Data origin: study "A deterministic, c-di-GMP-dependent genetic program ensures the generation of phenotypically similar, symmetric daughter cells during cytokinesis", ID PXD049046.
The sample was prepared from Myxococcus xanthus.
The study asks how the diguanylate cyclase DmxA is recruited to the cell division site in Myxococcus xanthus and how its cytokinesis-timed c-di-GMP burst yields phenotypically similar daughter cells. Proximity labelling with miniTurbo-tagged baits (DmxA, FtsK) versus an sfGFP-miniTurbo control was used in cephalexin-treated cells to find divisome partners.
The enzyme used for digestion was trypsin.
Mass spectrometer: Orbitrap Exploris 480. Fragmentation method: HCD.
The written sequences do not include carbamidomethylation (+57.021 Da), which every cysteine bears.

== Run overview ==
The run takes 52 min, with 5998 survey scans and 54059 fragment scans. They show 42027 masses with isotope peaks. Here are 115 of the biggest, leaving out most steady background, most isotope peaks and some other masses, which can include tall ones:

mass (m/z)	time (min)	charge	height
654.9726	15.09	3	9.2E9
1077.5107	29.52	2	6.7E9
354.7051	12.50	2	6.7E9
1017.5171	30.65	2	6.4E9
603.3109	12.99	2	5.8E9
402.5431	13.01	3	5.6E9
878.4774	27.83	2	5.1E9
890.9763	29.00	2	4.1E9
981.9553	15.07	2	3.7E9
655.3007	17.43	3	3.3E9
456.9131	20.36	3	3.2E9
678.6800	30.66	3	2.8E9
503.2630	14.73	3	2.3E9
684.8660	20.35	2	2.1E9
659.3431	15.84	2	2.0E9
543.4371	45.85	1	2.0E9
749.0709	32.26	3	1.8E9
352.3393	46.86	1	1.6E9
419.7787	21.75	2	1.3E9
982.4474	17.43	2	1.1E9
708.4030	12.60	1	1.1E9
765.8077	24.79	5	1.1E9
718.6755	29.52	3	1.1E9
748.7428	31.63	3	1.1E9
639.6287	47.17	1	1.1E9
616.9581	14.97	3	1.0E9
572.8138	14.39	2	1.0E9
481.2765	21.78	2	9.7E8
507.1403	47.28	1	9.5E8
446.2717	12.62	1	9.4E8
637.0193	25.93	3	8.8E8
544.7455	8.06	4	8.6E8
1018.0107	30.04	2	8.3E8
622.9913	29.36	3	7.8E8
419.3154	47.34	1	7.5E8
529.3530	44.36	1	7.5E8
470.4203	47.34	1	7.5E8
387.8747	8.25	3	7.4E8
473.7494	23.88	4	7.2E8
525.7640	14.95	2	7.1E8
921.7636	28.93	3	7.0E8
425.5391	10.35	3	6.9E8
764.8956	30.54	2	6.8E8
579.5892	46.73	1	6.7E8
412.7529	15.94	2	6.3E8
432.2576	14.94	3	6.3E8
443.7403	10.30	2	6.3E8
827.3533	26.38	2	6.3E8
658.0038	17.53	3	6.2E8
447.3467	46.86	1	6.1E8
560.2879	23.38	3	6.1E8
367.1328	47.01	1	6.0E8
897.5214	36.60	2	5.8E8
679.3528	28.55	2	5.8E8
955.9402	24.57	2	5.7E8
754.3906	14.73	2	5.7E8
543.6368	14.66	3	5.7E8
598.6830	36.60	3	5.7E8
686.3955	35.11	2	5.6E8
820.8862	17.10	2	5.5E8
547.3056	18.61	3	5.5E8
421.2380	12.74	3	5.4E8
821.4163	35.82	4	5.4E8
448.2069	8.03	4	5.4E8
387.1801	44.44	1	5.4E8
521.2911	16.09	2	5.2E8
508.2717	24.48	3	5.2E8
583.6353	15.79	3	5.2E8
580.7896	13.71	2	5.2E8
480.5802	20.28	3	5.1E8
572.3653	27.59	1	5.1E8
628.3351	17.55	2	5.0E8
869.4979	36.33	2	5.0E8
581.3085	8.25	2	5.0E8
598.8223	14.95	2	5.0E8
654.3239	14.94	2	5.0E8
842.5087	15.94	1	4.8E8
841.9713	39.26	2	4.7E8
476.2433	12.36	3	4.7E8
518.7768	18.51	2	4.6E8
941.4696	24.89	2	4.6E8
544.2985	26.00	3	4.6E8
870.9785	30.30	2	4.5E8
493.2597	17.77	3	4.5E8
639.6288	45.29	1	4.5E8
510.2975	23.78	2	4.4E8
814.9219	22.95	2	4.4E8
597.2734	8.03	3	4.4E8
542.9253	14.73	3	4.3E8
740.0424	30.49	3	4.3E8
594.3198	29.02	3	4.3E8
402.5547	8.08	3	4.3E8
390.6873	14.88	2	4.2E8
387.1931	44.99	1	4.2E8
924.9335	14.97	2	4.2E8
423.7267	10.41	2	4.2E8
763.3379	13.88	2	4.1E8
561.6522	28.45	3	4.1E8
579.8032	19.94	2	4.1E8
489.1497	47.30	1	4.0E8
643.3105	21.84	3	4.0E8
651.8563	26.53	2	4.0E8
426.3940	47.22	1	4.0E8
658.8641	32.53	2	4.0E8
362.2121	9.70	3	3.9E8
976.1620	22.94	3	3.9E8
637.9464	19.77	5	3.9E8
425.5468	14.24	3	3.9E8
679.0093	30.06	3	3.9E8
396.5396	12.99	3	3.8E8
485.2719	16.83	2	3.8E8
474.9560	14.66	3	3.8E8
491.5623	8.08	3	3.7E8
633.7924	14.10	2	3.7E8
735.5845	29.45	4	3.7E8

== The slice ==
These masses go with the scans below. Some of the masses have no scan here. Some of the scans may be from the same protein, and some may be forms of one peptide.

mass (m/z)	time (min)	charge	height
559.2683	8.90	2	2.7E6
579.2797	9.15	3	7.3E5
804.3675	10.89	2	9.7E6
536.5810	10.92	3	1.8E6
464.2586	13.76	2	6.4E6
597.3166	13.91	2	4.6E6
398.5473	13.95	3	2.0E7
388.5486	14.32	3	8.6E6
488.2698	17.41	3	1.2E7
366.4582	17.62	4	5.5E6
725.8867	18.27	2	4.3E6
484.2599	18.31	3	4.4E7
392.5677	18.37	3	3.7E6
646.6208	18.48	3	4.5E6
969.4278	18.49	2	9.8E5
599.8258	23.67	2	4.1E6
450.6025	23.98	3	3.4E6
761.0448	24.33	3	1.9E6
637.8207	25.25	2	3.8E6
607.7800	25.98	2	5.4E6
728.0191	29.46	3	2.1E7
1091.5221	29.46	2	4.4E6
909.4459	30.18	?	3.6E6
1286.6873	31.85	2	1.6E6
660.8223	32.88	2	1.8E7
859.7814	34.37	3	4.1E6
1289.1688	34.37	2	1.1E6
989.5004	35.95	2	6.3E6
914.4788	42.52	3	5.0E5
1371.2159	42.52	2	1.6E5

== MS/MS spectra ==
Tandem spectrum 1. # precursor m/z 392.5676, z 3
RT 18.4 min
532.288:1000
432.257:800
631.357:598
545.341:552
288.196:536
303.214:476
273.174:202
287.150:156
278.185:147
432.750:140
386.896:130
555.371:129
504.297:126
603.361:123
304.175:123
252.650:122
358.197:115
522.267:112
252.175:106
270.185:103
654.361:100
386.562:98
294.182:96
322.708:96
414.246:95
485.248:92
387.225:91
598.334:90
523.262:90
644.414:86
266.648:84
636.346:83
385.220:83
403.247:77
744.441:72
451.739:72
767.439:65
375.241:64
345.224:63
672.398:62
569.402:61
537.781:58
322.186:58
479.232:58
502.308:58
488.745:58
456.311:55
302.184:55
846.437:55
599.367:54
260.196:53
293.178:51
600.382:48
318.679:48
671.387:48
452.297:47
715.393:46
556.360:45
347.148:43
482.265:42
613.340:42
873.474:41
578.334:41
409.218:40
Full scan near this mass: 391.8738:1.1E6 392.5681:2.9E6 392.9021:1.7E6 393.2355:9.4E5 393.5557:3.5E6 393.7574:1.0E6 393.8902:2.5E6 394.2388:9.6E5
Interpretation: FRVEVLEKR
Reliability: 0.99
Runners-up: none found
Source protein: Uncharacterized protein (MXAN_6198, Q1CZ44)
What each peak is:
b4	532.288
y3	432.257
b5	631.357
y4	545.341
y2	303.214
y4++	273.174
b2-NH3	287.150
precursor-NH3+++	386.896
a4	504.297
a5	603.361
b2	304.175
precursor-H2O+++	386.562
y5++	322.708
y3-H2O	414.246
y6++	387.225
y5	644.414
b4++	266.648
RVE internal	385.220
b3	403.247
b6	744.441
b5-H2O	613.340

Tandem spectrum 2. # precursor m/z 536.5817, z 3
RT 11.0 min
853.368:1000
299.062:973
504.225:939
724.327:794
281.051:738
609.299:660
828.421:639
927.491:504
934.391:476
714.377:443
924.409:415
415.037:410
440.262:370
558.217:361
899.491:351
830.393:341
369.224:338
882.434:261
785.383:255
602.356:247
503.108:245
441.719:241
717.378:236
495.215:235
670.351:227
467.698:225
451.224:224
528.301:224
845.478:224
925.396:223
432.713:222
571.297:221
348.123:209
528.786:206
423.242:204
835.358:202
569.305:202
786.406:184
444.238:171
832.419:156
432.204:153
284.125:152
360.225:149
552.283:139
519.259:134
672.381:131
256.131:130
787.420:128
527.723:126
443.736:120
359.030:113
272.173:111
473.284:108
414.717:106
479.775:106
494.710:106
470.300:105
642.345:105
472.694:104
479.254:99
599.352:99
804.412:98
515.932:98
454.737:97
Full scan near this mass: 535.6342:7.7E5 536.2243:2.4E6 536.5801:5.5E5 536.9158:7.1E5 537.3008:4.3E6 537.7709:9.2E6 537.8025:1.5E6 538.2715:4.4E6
Interpretation: NEENAPAPDTEAPPR
Reliability: 0.99
Runners-up: none found
Source protein: Uncharacterized protein (MXAN_6198, Q1CZ44)
What each peak is:
y12-H2O++	609.299
y4	440.262
b5	558.217
y3	369.224
y8	882.434
y7	785.383
y8++	441.719
y6	670.351
y8-H2O++	432.713
y5	569.305
APD internal	284.125
y5-NH3	552.283
y2	272.173
Further peaks fit a co-eluting peptide: LRSEIDNVK [z=2] - y3 360.225, b5 599.352, b6 714.377, y6 717.378, y7 804.412, b7 828.421, b8 927.491

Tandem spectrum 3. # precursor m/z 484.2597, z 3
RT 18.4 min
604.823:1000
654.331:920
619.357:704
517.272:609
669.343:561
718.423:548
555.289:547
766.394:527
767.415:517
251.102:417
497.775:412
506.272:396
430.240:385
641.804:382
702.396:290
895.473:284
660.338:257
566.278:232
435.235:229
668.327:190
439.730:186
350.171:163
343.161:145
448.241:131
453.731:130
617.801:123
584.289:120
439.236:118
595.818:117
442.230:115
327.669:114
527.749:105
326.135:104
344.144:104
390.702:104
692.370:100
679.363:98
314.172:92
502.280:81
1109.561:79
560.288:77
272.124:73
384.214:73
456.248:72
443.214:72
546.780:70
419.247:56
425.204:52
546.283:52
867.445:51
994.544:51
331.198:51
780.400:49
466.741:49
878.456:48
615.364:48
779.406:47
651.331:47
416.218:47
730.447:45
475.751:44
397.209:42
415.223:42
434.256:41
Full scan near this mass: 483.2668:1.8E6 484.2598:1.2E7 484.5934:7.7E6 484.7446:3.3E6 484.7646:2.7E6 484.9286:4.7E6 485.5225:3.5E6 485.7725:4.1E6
Interpretation: IEVDVQLHSPSAR
Reliability: 0.99
Runners-up: none found
Source protein: Uncharacterized protein (MXAN_6198, Q1CZ44)
What each peak is:
y11++	604.823
y6	654.331
y5	517.272
y12++	669.343
y10++	555.289
y7	767.415
y9++	497.775
y4	430.240
y8	895.473
y12-H2O++	660.338
y8-NH3++	439.730
DVQ internal	343.161
y8++	448.241
y8-H2O++	439.236
y11-H2O++	595.818
VDVQ internal	442.230
y6++	327.669
EVD-H2O internal	326.135
EVD internal	344.144
VDV internal	314.172
y10	1109.561
SPS internal	272.124
y7++	384.214
DVQL internal	456.248
EVDV internal	443.214
y10-NH3++	546.780
y10-H2O++	546.283
y9	994.544
Further peaks fit a co-eluting peptide: SYVLAPYR [z=2] - b2 251.102, b3 350.171, y3 435.235, y4 506.272, y5 619.357, y6 718.423

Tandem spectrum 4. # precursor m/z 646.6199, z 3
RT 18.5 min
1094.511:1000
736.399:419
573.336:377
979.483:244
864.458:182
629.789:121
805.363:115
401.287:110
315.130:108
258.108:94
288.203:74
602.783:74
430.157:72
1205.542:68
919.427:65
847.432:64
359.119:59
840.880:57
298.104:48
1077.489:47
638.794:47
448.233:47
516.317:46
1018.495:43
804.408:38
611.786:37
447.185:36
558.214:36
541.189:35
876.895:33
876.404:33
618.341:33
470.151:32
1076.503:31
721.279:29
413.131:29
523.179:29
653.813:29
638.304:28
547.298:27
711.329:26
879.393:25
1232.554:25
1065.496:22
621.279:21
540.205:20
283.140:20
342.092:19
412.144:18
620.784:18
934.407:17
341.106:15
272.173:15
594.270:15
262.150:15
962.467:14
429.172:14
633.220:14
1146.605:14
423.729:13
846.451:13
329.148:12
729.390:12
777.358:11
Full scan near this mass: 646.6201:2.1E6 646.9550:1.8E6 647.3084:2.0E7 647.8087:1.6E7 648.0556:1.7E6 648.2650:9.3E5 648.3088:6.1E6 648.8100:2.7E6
Interpretation: ADAAGMDCKVDGEAVWSR
Reliability: 0.90
Runners-up: none found
Source protein: Uncharacterized protein (MXAN_6198, Q1CZ44)
What each peak is:
y14++	805.363
b3	258.108
y8	919.427
y15++	840.880
y3	448.233
y9	1018.495
y7	804.408
y16++	876.404
y5	618.341
y11++	653.813
y4	547.298
y12++	711.329
y2	262.150
y10	1146.605
b4	329.148
Further peaks fit a co-eluting peptide: AQDDQYGDILR [z=2] - y2 288.203, b3 315.130, y3 401.287, b4 430.157, y4 516.317, b5 558.214, y5 573.336, b6 721.279, y6 736.399, y7 864.458, y8 979.483, y9 1094.511

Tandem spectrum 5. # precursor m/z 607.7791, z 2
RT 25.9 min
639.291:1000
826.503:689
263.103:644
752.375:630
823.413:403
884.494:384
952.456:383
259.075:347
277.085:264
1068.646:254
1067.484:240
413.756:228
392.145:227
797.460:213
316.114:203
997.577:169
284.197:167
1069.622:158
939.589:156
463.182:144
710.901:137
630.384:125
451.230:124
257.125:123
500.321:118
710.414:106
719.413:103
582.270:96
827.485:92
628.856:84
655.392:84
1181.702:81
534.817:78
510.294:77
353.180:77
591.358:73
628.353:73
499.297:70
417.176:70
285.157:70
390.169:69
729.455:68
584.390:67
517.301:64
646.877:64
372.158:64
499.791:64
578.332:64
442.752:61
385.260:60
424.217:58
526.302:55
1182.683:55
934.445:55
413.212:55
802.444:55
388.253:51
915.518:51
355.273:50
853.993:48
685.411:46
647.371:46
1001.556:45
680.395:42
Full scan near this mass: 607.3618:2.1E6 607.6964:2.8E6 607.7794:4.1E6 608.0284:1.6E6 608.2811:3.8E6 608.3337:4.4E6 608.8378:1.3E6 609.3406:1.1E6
Interpretation: FDEALGMFER
Reliability: 0.99
Runners-up: none found
Source protein: Uncharacterized protein (MXAN_6198, Q1CZ44)
What each peak is:
y5	639.291
b2	263.103
y6	752.375
y7	823.413
y8	952.456
y9	1067.484
b3	392.145
DEA internal	316.114
b4	463.182
y3	451.230
y4	582.270
y8-H2O	934.445
Further peaks fit a co-eluting peptide: EM[Oxidation]LPVLEAVAK [z=2] - b2 277.085, y4 388.253, b3 390.169, y5 517.301, y6 630.384, y7 729.455, y8 826.503, y9 939.589

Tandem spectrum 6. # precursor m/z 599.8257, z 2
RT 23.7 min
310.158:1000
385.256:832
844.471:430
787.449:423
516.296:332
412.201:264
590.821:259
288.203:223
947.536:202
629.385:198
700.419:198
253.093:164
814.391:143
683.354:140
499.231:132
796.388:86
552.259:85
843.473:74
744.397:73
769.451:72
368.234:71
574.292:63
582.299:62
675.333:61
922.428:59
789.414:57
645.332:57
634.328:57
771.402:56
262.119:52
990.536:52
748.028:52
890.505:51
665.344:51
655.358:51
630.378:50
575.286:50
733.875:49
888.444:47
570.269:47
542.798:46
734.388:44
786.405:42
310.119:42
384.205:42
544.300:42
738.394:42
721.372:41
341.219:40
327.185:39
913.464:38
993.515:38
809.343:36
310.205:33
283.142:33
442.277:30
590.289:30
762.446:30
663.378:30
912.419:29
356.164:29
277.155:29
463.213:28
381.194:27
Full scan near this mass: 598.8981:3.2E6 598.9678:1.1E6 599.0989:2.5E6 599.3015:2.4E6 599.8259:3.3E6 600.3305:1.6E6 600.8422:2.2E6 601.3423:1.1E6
Interpretation: K[Biotin]GSALMPLR
Reliability: 0.90
Runners-up: none found
Source protein: Uncharacterized protein (MXAN_6198, Q1CZ44)
What each peak is:
y3	385.256
y8	844.471
y7	787.449
y4	516.296
b2	412.201
precursor-H2O++	590.821
y2	288.203
y5	629.385
y6	700.419
b6	814.391
b5	683.354
b3	499.231
b6-H2O	796.388
b4-H2O	552.259
b5-H2O	665.344
a5	655.358
b4	570.269
a6	786.405
a2	384.205
a1	327.185

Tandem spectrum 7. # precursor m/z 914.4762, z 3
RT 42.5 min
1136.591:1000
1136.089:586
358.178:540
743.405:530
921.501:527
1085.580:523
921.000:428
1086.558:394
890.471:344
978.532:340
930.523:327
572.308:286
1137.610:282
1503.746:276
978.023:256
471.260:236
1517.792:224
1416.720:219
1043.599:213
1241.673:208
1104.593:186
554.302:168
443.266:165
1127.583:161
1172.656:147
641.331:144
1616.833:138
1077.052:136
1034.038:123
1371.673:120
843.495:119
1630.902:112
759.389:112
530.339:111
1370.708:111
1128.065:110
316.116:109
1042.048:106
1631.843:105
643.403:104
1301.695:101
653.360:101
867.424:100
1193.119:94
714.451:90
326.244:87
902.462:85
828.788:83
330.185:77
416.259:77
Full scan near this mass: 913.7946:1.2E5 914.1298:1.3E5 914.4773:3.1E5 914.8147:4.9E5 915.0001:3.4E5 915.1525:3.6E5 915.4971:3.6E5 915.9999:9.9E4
Interpretation: [Gln->pyro-Glu]-QVFLTSQNPLLFEHTLFPSAEALR
Reliability: 0.90
Runners-up: none found
Source protein: Uncharacterized protein (MXAN_6198, Q1CZ44)
What each peak is:
y20++ M+1	1136.591
y20++	1136.089
b3	358.178
y7	743.405
y16++ M+1	921.501
y19++	1085.580
y16++	921.000
y8	890.471
y17++ M+1	978.532
b5	572.308
y17++	978.023
b4	471.260
y13	1517.792
y11	1241.673
y10	1104.593
b5-H2O	554.302
a4	443.266
b20++	1127.583
b6-H2O	641.331
y19-NH3++	1077.052
y13++	759.389
y12	1370.708
y18++	1042.048
a3	330.185
Further peaks fit a co-eluting peptide: LVLSDEELSEALELLR [z=2] - b3 326.244, y6 714.451, y7 843.495, y8 930.523, y10 1172.656, y11 1301.695, y12 1416.720, y13 1503.746, y14 1616.833

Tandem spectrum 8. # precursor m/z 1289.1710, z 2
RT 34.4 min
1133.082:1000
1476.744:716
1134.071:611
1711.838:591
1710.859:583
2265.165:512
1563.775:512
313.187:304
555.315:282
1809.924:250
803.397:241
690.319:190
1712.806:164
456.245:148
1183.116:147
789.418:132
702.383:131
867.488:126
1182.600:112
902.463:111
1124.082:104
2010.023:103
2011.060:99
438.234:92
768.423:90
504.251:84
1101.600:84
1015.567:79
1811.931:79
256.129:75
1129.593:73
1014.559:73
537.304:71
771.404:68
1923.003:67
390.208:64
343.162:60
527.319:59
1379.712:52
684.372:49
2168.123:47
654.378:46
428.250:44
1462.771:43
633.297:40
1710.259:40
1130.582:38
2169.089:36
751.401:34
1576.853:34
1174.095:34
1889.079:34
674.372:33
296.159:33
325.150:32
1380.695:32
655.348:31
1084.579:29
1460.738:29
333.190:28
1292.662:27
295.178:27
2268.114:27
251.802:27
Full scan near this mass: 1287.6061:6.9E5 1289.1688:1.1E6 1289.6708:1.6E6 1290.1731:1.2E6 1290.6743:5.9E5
Interpretation: NVVPGTSLVFSPSYNLVLGENGTGR
Reliability: 0.99
Runners-up: none found
Source protein: Uncharacterized protein (MXAN_6198, Q1CZ44)
What each peak is:
y22++	1133.082
y14	1476.744
y16	1710.859
y22	2265.165
y15	1563.775
b3	313.187
PGTSLV internal	555.315
y17	1809.924
y8	803.397
y7	690.319
PGTSL internal	456.245
b9	867.488
y23++	1182.600
y9	902.463
y22-H2O++	1124.082
y19	2010.023
b8	768.423
y5	504.251
b11	1101.600
y10	1015.567
PGT internal	256.129
y11	1129.593
b10	1014.559
y18	1923.003
y4	390.208
PGTS internal	343.162
y13	1379.712
y21	2168.123
y6	633.297
b8-NH3	751.401
y23-NH3++	1174.095
b3-NH3	296.159
b7	655.348
b11-NH3	1084.579
y3	333.190
y12	1292.662
b3-H2O	295.178

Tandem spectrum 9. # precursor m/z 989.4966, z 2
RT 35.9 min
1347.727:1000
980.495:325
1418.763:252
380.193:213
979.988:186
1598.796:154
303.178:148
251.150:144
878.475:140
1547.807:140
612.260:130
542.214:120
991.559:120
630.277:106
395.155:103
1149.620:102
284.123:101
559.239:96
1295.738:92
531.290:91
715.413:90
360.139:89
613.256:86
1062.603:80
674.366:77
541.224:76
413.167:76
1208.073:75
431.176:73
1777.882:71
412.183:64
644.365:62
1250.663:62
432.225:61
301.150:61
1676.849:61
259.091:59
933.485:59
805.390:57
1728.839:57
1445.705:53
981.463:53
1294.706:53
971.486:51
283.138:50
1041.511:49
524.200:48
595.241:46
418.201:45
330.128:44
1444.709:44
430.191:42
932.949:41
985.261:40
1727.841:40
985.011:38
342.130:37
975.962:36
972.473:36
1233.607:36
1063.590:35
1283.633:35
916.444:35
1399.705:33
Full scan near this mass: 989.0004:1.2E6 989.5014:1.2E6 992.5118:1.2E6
Interpretation: QATEEAPTSALYAILDGAR isolated at M+1
Reliability: 0.90
Runners-up: none found
Source protein: DUF4123 domain-containing protein (MXAN_4169, Q1D4S9)
What each peak is:
y13	1347.727
precursor-NH3++	980.495
y14	1418.763
precursor-H2O++	979.988
y3	303.178
y8	878.475
y15	1547.807
b6-H2O	612.260
b5-NH3	542.214
y9	991.559
b6	630.277
y11	1149.620
b3-NH3	284.123
b5	559.239
y5	531.290
y7	715.413
TEE internal	360.139
b6-NH3	613.256
y10	1062.603
y13++	674.366
b5-H2O	541.224
b4-NH3	413.167
ATEE internal	431.176
y17	1777.882
b4-H2O	412.183
y6	644.365
y12	1250.663
b3	301.150
y16	1676.849
EE internal	259.091
b3-H2O	283.138
y4	418.201
EEA internal	330.128
b4	430.191
TEE-H2O internal	342.130
y18-NH3++	916.444
Further peaks fit a co-eluting peptide: IHEPFALEYDLAFPGMK [z=2] - b2 251.150, b3 380.193, y4 432.225, y9 1041.511, y11 1283.633, y14 1598.796, y15 1727.841

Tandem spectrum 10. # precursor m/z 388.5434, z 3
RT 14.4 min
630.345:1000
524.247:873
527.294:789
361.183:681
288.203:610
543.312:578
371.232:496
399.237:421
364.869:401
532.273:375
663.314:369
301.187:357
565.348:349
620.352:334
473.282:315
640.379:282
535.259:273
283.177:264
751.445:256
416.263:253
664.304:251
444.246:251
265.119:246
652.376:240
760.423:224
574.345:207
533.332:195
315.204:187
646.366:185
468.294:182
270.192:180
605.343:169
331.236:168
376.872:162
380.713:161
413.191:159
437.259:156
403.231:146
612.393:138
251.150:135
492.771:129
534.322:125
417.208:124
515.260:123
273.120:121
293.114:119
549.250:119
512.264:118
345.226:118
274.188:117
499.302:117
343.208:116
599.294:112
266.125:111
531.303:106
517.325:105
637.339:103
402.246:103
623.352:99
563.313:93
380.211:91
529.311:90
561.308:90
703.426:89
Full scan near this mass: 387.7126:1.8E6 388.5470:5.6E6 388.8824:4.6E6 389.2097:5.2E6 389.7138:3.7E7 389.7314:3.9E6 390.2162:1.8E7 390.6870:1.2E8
Interpretation: RLEQLYEGR
Reliability: 0.99
Runners-up: none found
Source protein: MJ0042 family finger-like domain/tetratricopeptide repeat protein (MXAN_1942, Q1DAZ3)
What each peak is:
y4	524.247
b4	527.294
y3	361.183
b3	399.237
b5	640.379
b2	270.192
a4	499.302
b5-NH3	623.352

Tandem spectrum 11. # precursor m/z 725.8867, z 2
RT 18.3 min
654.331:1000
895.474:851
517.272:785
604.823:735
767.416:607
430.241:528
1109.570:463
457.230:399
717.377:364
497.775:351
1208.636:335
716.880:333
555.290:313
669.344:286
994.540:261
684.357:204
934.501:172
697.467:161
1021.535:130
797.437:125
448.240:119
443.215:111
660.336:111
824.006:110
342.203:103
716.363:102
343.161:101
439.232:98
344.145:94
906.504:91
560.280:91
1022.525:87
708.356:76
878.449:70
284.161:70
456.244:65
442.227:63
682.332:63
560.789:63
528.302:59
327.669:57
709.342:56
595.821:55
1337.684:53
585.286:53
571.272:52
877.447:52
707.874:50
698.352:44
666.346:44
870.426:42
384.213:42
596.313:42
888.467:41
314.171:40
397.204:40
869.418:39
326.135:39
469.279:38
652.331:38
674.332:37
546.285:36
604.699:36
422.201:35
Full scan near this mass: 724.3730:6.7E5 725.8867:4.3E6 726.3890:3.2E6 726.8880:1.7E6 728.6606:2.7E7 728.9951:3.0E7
The same neutral mass as scan 3, at another charge and at about the same time. Shared peaks include scan 3's y8, y8++, y9, y9++, y10, y10++, y11++ and y12++.
Interpretation: IEVDVQLHSPSAR
Reliability: 0.99
Runners-up: none found
Source protein: Uncharacterized protein (MXAN_6198, Q1CZ44)
What each peak is:
y6	654.331
y8	895.474
y5	517.272
y11++	604.823
y7	767.416
y4	430.241
y10	1109.570
b4	457.230
precursor-NH3++	717.377
y9++	497.775
y11	1208.636
precursor-H2O++	716.880
y10++	555.290
y12++	669.344
y9	994.540
b6	684.357
b8	934.501
b9	1021.535
b7	797.437
y8++	448.240
EVDV internal	443.215
y12-H2O++	660.336
b3	342.203
DVQ internal	343.161
y8-H2O++	439.232
EVD internal	344.145
a8	906.504
y8-NH3	878.449
DVQL internal	456.244
VDVQ internal	442.227
y6++	327.669
y11-H2O++	595.821
y12	1337.684
b6-H2O	666.346
y7++	384.213
y11-NH3++	596.313
VDV internal	314.171
EVD-H2O internal	326.135
y10-H2O++	546.285

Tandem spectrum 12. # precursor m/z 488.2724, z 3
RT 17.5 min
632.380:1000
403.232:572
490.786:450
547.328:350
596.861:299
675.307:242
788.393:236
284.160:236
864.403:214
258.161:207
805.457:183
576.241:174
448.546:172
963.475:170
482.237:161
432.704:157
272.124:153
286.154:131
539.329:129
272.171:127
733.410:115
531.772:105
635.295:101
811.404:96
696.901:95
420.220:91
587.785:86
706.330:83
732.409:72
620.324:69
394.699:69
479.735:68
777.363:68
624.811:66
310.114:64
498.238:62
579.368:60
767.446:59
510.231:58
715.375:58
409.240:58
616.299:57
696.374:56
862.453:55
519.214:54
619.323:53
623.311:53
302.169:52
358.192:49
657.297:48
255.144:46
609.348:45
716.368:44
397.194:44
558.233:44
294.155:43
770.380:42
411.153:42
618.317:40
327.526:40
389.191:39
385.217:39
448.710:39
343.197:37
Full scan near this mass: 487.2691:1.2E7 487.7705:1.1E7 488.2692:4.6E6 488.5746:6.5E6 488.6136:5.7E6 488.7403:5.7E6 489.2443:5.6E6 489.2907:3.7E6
Interpretation: LRTPALDSSLHPR
Reliability: 0.65
Runners-up: none of these [0.35]
Source protein: Uncharacterized protein (MXAN_6198, Q1CZ44), if the peptide is right
What each peak is:
b5	539.329
y2	272.171
y7	811.404
b7	767.446
y6	696.374
y2-NH3	255.144
y5	609.348
y7-H2O++	397.194

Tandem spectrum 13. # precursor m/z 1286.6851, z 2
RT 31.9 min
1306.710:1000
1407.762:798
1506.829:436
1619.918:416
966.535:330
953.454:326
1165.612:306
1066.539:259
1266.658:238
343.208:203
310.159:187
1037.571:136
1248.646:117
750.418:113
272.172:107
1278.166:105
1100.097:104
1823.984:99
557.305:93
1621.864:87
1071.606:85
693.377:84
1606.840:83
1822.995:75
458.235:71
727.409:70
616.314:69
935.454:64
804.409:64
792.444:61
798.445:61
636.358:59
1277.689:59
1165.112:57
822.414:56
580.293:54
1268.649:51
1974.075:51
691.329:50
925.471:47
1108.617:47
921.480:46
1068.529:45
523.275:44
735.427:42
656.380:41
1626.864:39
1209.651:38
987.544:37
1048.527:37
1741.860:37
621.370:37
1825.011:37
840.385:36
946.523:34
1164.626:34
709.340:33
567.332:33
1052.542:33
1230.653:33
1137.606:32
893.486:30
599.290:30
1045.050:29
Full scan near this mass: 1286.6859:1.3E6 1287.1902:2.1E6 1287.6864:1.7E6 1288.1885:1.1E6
Interpretation: LMEGPAK[Biotin]LVTPTAAPAAAVVDAPR
Reliability: 0.90
Runners-up: none found
Source protein: MJ0042 family finger-like domain/tetratricopeptide repeat protein (MXAN_1942, Q1DAZ3)
What each peak is:
y14	1306.710
y15	1407.762
y16	1506.829
y17	1619.918
y10	966.535
b7	953.454
b9	1165.612
b8	1066.539
b10	1266.658
y3	343.208
y11	1037.571
b10-H2O	1248.646
y2	272.172
precursor-NH3++	1278.166
y21++	1100.097
y5	557.305
y20++	1071.606
b14	1606.840
y4	458.235
y7	727.409
b7-H2O	935.454
y8	798.445
PAK[Biotin]L internal	636.358
precursor-H2O++	1277.689
GPAK[Biotin] internal	580.293
y18	1974.075
y12	1108.617
PAK[Biotin]LV internal	735.427
y6	656.380
y13	1209.651
y18++	987.544
b8-H2O	1048.527
y22++	1164.626
K[Biotin]LV internal	567.332
b6	599.290

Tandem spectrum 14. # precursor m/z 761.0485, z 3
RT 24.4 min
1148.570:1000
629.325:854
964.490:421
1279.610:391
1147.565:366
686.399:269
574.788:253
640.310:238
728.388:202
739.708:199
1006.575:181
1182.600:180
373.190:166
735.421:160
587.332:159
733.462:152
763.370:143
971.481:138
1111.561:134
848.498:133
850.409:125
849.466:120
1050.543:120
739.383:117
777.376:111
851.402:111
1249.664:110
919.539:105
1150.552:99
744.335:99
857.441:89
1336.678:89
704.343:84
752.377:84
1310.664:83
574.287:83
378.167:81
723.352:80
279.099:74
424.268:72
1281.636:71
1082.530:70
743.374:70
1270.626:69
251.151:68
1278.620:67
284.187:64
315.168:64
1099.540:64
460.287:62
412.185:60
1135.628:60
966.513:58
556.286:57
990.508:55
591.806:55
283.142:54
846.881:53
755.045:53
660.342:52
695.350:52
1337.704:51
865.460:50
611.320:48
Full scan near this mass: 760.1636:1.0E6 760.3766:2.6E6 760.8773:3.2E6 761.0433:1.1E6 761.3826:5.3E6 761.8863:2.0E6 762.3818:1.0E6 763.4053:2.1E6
Interpretation: RAPVYVYDFAQNEVPGQEAK
Reliability: 0.99
Runners-up: none found
Source protein: Glucose-1-phosphate adenylyltransferase (glgC, Q1DC47)
What each peak is:
y6	629.325
b8	964.490
b6	686.399
y7	728.388
b10	1182.600
b5	587.332
y9	971.481
b9	1111.561
b7	849.466
b13++	777.376
y8	857.441
b12-NH3++	704.343
b11	1310.664
VYD internal	378.167
b4	424.268
y6++	315.168
y10	1099.540
PGQE internal	412.185
b9++	556.286
b10++	591.806
PGQ internal	283.142
precursor-H2O+++	755.045
y6-H2O	611.320

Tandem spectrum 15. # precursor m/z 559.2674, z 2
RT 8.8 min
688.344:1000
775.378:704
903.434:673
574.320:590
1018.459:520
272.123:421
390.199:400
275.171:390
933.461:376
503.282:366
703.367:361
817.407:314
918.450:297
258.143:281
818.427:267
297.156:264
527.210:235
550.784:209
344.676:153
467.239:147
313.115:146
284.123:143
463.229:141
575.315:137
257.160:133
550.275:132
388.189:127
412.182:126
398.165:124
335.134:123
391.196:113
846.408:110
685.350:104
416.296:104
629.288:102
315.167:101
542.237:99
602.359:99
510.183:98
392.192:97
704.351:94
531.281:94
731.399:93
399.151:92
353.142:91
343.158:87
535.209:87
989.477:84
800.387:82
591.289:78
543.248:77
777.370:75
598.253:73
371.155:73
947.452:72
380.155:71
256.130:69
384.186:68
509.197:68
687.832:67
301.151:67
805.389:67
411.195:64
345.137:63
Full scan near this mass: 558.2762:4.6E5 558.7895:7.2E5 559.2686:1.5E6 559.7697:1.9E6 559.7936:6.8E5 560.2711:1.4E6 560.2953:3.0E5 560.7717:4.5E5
Interpretation: VDGASPQANMK
Reliability: 0.99
Runners-up: none found
Source protein: MJ0042 family finger-like domain/tetratricopeptide repeat protein (MXAN_1942, Q1DAZ3)
What each peak is:
y6	688.344
y7	775.378
y9	903.434
y10	1018.459
b3	272.123
PQA internal	297.156
y6++	344.676
y4	463.229
y7++	388.189
b5-H2O	412.182
y8	846.408
a4	315.167
PQANM internal	542.237
y3	392.192
b4	343.158
y5	591.289
ASP internal	256.130
ASPQ internal	384.186
PQAN internal	411.195
Further peaks fit a co-eluting peptide: EATNEALDQK [z=2] - y2 275.171, y3 390.199, y4 503.282, y5 574.320, y7 817.407, y8 918.450

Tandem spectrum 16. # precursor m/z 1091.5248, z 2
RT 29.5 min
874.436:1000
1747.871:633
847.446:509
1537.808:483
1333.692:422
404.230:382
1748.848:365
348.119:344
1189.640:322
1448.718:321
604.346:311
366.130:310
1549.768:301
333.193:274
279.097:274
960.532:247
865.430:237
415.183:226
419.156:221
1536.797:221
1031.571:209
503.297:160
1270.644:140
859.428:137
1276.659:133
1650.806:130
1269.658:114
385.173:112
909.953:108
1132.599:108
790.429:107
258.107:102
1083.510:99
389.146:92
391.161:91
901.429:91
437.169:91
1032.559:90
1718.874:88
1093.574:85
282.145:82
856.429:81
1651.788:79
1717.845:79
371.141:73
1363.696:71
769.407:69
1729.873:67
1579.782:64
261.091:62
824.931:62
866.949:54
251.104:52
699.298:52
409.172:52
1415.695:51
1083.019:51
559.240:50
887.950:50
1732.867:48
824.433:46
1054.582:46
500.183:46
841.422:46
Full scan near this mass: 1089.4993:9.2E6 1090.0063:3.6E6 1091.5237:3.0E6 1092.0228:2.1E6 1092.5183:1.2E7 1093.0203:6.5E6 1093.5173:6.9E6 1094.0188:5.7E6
Interpretation: EQMEQPAVTDVLELTHDAR
Reliability: 0.90
Runners-up: none found
Source protein: Uncharacterized protein (MXAN_6198, Q1CZ44)
What each peak is:
y14	1536.797
y11	1269.658
b2	258.107
b3	389.146
b3-H2O	371.141
y15-NH3++ M+1	824.931
precursor-NH3++	1083.019
y15-NH3++	824.433
b4-H2O	500.183
y7	841.422

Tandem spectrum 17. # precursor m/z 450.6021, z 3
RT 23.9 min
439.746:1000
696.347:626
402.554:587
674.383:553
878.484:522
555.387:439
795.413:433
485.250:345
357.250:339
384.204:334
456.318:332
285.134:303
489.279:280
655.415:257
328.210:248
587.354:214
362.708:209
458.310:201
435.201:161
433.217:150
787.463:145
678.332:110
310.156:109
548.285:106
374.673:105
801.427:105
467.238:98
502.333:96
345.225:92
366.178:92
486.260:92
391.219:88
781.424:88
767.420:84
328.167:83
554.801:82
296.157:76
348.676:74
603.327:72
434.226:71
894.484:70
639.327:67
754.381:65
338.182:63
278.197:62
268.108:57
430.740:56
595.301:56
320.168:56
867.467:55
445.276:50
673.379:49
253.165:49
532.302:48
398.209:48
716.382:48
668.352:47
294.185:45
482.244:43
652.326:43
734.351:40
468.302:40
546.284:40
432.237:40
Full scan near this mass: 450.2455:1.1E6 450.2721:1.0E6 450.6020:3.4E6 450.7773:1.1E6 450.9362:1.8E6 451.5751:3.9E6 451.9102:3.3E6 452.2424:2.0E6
Interpretation: FHVTPGGVVVIPK
Reliability: 0.99
Runners-up: none found
Source protein: Glucose-1-phosphate adenylyltransferase (glgC, Q1DC47)
What each peak is:
b7	696.347
y5	555.387
b8	795.413
b4	485.250
y3	357.250
b3	384.204
y4	456.318
b2	285.134
b7-H2O	678.332
b4-H2O	467.238
a8	767.420
b7++	348.676
b9	894.484
b6	639.327
HVT internal	338.182
y5++	278.197
b6++	320.168
b8++	398.209
a7	668.352
Further peaks fit a co-eluting peptide: FPMVPGHEIIGR [z=3] - y3 345.225, y4 458.310, y5 587.354, y8 878.484

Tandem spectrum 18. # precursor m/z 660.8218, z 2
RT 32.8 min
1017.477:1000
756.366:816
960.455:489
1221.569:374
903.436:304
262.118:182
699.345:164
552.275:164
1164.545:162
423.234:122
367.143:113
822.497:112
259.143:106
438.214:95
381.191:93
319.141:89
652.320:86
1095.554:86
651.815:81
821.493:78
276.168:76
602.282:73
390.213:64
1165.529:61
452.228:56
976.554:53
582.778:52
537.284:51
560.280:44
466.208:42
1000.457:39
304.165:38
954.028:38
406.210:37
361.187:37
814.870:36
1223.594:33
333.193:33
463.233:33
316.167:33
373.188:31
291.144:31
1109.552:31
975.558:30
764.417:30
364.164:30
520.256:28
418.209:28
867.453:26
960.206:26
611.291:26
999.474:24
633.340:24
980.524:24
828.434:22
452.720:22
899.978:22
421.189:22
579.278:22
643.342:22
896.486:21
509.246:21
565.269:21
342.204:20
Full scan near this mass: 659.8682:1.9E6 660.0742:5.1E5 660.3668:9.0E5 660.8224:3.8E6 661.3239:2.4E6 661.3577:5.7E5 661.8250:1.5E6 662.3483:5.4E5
Interpretation: VGFGGFGFEFTR
Reliability: 0.99
Runners-up: none found
Source protein: Uncharacterized protein (MXAN_6198, Q1CZ44)
What each peak is:
y9	1017.477
y6	756.366
y8	960.455
y11	1221.569
y7	903.436
GFG internal	262.118
y5	699.345
y4	552.275
y10	1164.545
y3	423.234
y2-NH3	259.143
GFGG internal	319.141
precursor-H2O++ M+1	652.320
precursor-H2O++	651.815
y2	276.168
y11-H2O++	602.282
a5	390.213
y10++	582.778
y9-NH3	1000.457
b3	304.165
y3-NH3	406.210
b4	361.187
a4	333.193
b5	418.209
y11++	611.291
y9-H2O	999.474
y9++	509.246

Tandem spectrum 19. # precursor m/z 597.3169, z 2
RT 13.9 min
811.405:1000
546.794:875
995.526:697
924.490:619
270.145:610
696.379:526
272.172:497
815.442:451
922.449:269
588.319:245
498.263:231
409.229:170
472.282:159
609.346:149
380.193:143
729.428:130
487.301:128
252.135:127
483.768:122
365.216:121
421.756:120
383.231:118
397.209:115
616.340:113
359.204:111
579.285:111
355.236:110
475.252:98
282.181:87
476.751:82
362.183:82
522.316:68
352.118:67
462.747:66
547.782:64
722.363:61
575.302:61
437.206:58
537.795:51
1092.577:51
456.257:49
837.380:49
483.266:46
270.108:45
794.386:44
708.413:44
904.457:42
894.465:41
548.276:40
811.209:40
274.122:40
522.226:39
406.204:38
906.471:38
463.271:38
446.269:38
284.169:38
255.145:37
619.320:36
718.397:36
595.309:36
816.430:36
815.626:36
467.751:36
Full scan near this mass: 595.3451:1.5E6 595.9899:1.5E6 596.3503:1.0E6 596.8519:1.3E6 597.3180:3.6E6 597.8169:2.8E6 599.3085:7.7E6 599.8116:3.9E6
Interpretation: TPALDSSLHPR
Reliability: 0.99
Runners-up: none found
Source protein: Uncharacterized protein (MXAN_6198, Q1CZ44)
What each peak is:
y7	811.405
y10++	546.794
y9	995.526
y8	924.490
b3	270.145
y6	696.379
y2	272.172
precursor-H2O++	588.319
y3	409.229
y5	609.346
b3-H2O	252.135
b4-H2O	365.216
b4	383.231
PALD internal	397.209
a4	355.236
PAL internal	282.181
y4	522.316
y8++	462.747
y10-H2O++	537.795
y10	1092.577
y7-NH3	794.386
b9-H2O	904.457
y7++	406.204
y8-H2O	906.471
y2-NH3	255.145

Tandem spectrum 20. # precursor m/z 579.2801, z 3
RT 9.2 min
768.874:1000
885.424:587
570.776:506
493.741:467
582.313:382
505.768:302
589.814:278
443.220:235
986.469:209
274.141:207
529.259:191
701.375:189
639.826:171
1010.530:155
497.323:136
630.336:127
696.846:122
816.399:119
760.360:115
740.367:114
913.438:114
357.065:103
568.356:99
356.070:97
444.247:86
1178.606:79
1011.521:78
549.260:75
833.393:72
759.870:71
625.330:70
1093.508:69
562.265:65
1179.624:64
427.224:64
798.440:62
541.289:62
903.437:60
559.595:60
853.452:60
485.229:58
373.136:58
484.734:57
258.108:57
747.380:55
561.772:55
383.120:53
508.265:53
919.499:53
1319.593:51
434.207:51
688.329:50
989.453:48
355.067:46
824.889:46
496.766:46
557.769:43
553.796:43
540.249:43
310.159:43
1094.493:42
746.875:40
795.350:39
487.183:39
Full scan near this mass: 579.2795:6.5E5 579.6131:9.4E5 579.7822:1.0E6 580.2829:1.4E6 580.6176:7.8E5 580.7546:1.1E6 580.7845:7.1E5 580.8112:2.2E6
Against scan 2, the neutral mass is about 128.10 Da heavier. Shifted by that mass, divided by the ion's charge: scan 2's y3 to 497.323 (y4 here), y4 to 568.356 (y5 here), y6 to 798.440 (y7 here), y8 to 1010.530 (y9 here), y8++ to 505.768 (y9++ here).
Interpretation: NEENAPAPDTEAPPRK
Reliability: 0.99
Runners-up: none found
Source protein: Uncharacterized protein (MXAN_6198, Q1CZ44)
What each peak is:
y9++	505.768
y11++	589.814
y9	1010.530
y4	497.323
y5	568.356
y11	1178.606
y12++	625.330
y7	798.440
y10++	541.289
b3	373.136
y14++ M+1	747.380
y9-H2O++	496.766
y14++	746.875
b15++	795.350
b4	487.183

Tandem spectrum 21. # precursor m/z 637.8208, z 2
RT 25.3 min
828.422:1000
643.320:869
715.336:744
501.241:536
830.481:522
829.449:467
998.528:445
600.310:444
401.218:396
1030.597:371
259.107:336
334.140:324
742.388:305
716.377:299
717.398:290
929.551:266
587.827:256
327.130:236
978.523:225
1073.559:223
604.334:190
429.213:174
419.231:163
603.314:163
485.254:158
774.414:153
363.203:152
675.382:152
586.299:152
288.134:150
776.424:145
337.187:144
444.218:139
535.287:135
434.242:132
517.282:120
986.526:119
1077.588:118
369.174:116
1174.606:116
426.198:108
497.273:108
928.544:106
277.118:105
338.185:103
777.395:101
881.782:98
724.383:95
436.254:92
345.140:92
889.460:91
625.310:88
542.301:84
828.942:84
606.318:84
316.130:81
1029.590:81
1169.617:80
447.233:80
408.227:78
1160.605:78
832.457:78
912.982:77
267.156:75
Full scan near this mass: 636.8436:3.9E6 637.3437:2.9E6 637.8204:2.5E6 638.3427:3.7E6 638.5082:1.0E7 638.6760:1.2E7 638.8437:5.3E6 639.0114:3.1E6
Interpretation: EFGIIDVGPDGR
Reliability: 0.99
Runners-up: none found
Source protein: Glucose-1-phosphate adenylyltransferase (glgC, Q1DC47)
What each peak is:
y8	828.422
y7	715.336
y5	501.241
y10	998.528
y6	600.310
b2-H2O	259.107
b3	334.140
GPDG internal	327.130
b4-H2O	429.213
y4	444.218
DVGP internal	369.174
b2	277.118
b5-H2O	542.301
b3-H2O	316.130
Further peaks fit a co-eluting peptide: VAAPPPAATPAAPAPAAEKPVEKPGHQVTSPFVGTFYR [z=6] - y2 338.185, b5 436.254, y3 485.254, y4 586.299, y5 643.320, b8 675.382, y6 742.388, y7 889.460

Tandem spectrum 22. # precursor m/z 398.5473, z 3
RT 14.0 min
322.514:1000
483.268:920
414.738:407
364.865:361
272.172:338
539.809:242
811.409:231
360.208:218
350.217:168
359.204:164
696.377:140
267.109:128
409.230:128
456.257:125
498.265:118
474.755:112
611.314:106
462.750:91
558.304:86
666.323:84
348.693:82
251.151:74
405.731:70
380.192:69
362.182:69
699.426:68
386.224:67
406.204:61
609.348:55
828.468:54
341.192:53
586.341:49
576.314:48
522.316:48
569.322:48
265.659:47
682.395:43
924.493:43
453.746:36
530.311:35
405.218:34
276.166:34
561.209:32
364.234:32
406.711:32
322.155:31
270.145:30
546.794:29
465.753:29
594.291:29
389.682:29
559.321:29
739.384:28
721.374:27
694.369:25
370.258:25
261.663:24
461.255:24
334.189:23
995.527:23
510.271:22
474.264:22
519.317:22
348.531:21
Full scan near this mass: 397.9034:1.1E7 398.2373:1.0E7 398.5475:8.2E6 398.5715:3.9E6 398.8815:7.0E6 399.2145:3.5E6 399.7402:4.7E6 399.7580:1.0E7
Same neutral mass as scan 19, at another charge and at about the same time. Recurring here: that scan's y5, y6, y7, y7++, y8, y8++, y9 and y10++.
Interpretation: TPALDSSLHPR
Reliability: 0.99
Runners-up: none found
Source protein: Uncharacterized protein (MXAN_6198, Q1CZ44)
What each peak is:
y10+++	364.865
y2	272.172
y7	811.409
y6	696.377
y3	409.230
y8++	462.750
y6++	348.693
y7++	406.204
y5	609.348
y4	522.316
y8	924.493
y8-H2O++	453.746
b3	270.145
y10++	546.794
y4++	261.663
y9	995.527
Further peaks fit a co-eluting peptide: LLHELGTRPR [z=3] - b3 364.234, y5 586.341, y6 699.426, y7 828.468

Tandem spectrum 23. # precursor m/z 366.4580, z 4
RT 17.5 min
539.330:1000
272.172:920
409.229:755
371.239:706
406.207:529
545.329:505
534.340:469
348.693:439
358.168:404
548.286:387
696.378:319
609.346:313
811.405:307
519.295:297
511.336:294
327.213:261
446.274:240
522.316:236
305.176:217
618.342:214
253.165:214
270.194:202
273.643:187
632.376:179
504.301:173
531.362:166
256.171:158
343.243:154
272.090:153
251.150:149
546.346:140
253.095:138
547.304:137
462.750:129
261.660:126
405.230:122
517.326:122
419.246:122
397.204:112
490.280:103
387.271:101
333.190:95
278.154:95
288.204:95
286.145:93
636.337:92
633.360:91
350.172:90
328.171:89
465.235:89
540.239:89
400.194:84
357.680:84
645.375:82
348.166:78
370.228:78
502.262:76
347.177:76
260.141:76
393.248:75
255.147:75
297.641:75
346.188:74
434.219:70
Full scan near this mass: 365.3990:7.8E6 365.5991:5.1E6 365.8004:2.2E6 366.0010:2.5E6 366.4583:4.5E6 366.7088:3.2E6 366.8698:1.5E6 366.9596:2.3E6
Against scan 22, the neutral mass is about 269.18 Da heavier. Recurring here: that scan's y4, y4++, y5, y6, y6++, y7, y7++ and y8++. Shifted by that mass: scan 22's b3 to 539.330 (b5 here).
Interpretation: LRTPALDSSLHPR
Reliability: 0.99
Runners-up: none found
Source protein: Uncharacterized protein (MXAN_6198, Q1CZ44)
What each peak is:
b5	539.330
y2	272.172
y3	409.229
b3	371.239
y7++	406.207
y6++	348.693
y6	696.378
y5	609.346
y7	811.405
a5	511.336
y4	522.316
y5++	305.176
b2-NH3	253.165
b2	270.194
y4-H2O	504.301
a3	343.243
LH internal	251.150
y8++	462.750
y4++	261.660
y7-H2O++	397.204
b12-NH3++	636.337
y2-NH3	255.147

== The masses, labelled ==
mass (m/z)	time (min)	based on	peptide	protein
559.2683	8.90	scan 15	VDGASPQANMK	MJ0042 family finger-like domain/tetratricopeptide repeat protein (Q1DAZ3)
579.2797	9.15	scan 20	NEENAPAPDTEAPPRK	Uncharacterized protein (Q1CZ44)
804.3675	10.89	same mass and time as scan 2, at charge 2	NEENAPAPDTEAPPR	Uncharacterized protein (Q1CZ44)
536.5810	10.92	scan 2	NEENAPAPDTEAPPR	Uncharacterized protein (Q1CZ44)
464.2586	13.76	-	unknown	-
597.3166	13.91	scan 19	TPALDSSLHPR	Uncharacterized protein (Q1CZ44)
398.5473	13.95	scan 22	TPALDSSLHPR	Uncharacterized protein (Q1CZ44)
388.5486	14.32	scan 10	RLEQLYEGR	MJ0042 family finger-like domain/tetratricopeptide repeat protein (Q1DAZ3)
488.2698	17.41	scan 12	LRTPALDSSLHPR (uncertain)	Uncharacterized protein (Q1CZ44), if the peptide is right
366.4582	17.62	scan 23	LRTPALDSSLHPR	Uncharacterized protein (Q1CZ44)
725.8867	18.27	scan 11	IEVDVQLHSPSAR	Uncharacterized protein (Q1CZ44)
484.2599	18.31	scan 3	IEVDVQLHSPSAR	Uncharacterized protein (Q1CZ44)
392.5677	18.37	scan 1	FRVEVLEKR	Uncharacterized protein (Q1CZ44)
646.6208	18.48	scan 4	ADAAGMDCKVDGEAVWSR	Uncharacterized protein (Q1CZ44)
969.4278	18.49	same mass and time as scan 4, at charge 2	ADAAGMDCKVDGEAVWSR	Uncharacterized protein (Q1CZ44)
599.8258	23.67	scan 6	K[Biotin]GSALMPLR	Uncharacterized protein (Q1CZ44)
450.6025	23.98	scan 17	FHVTPGGVVVIPK	glgC
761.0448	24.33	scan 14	RAPVYVYDFAQNEVPGQEAK	glgC
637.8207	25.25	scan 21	EFGIIDVGPDGR	glgC
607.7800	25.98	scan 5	FDEALGMFER	Uncharacterized protein (Q1CZ44)
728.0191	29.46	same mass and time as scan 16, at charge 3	EQMEQPAVTDVLELTHDAR	Uncharacterized protein (Q1CZ44)
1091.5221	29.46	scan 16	EQMEQPAVTDVLELTHDAR	Uncharacterized protein (Q1CZ44)
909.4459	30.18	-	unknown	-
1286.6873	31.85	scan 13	LMEGPAK[Biotin]LVTPTAAPAAAVVDAPR	MJ0042 family finger-like domain/tetratricopeptide repeat protein (Q1DAZ3)
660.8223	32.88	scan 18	VGFGGFGFEFTR	Uncharacterized protein (Q1CZ44)
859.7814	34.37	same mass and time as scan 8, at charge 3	NVVPGTSLVFSPSYNLVLGENGTGR	Uncharacterized protein (Q1CZ44)
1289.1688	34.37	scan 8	NVVPGTSLVFSPSYNLVLGENGTGR	Uncharacterized protein (Q1CZ44)
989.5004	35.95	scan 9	QATEEAPTSALYAILDGAR isolated at M+1	DUF4123 domain-containing protein (Q1D4S9)
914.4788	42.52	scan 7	[Gln->pyro-Glu]-QVFLTSQNPLLFEHTLFPSAEALR	Uncharacterized protein (Q1CZ44)
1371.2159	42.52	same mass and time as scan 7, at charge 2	[Gln->pyro-Glu]-QVFLTSQNPLLFEHTLFPSAEALR	Uncharacterized protein (Q1CZ44)

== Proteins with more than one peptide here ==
- Scans 1, 2, 3, 4, 5, 6, 7, 8, 11, 16, 18, 19, 20, 22 and 23: 13 peptides of Uncharacterized protein (MXAN_6198, Q1CZ44). These scans cover residues 54-78, 120-167, 172-189, 234-243, 276-294, 313-321, 329-340 and 397-420 of its 471 residues. Scan 12 may belong here too.
- Scans 10, 13 and 15: 3 peptides of MJ0042 family finger-like domain/tetratricopeptide repeat protein (MXAN_1942, Q1DAZ3). These scans cover residues 771-814 of its 1628 residues.
- Scans 14, 17 and 21: 3 peptides of Glucose-1-phosphate adenylyltransferase (glgC, Q1DC47). These scans cover residues 159-170, 233-252 and 392-404 of its 409 residues.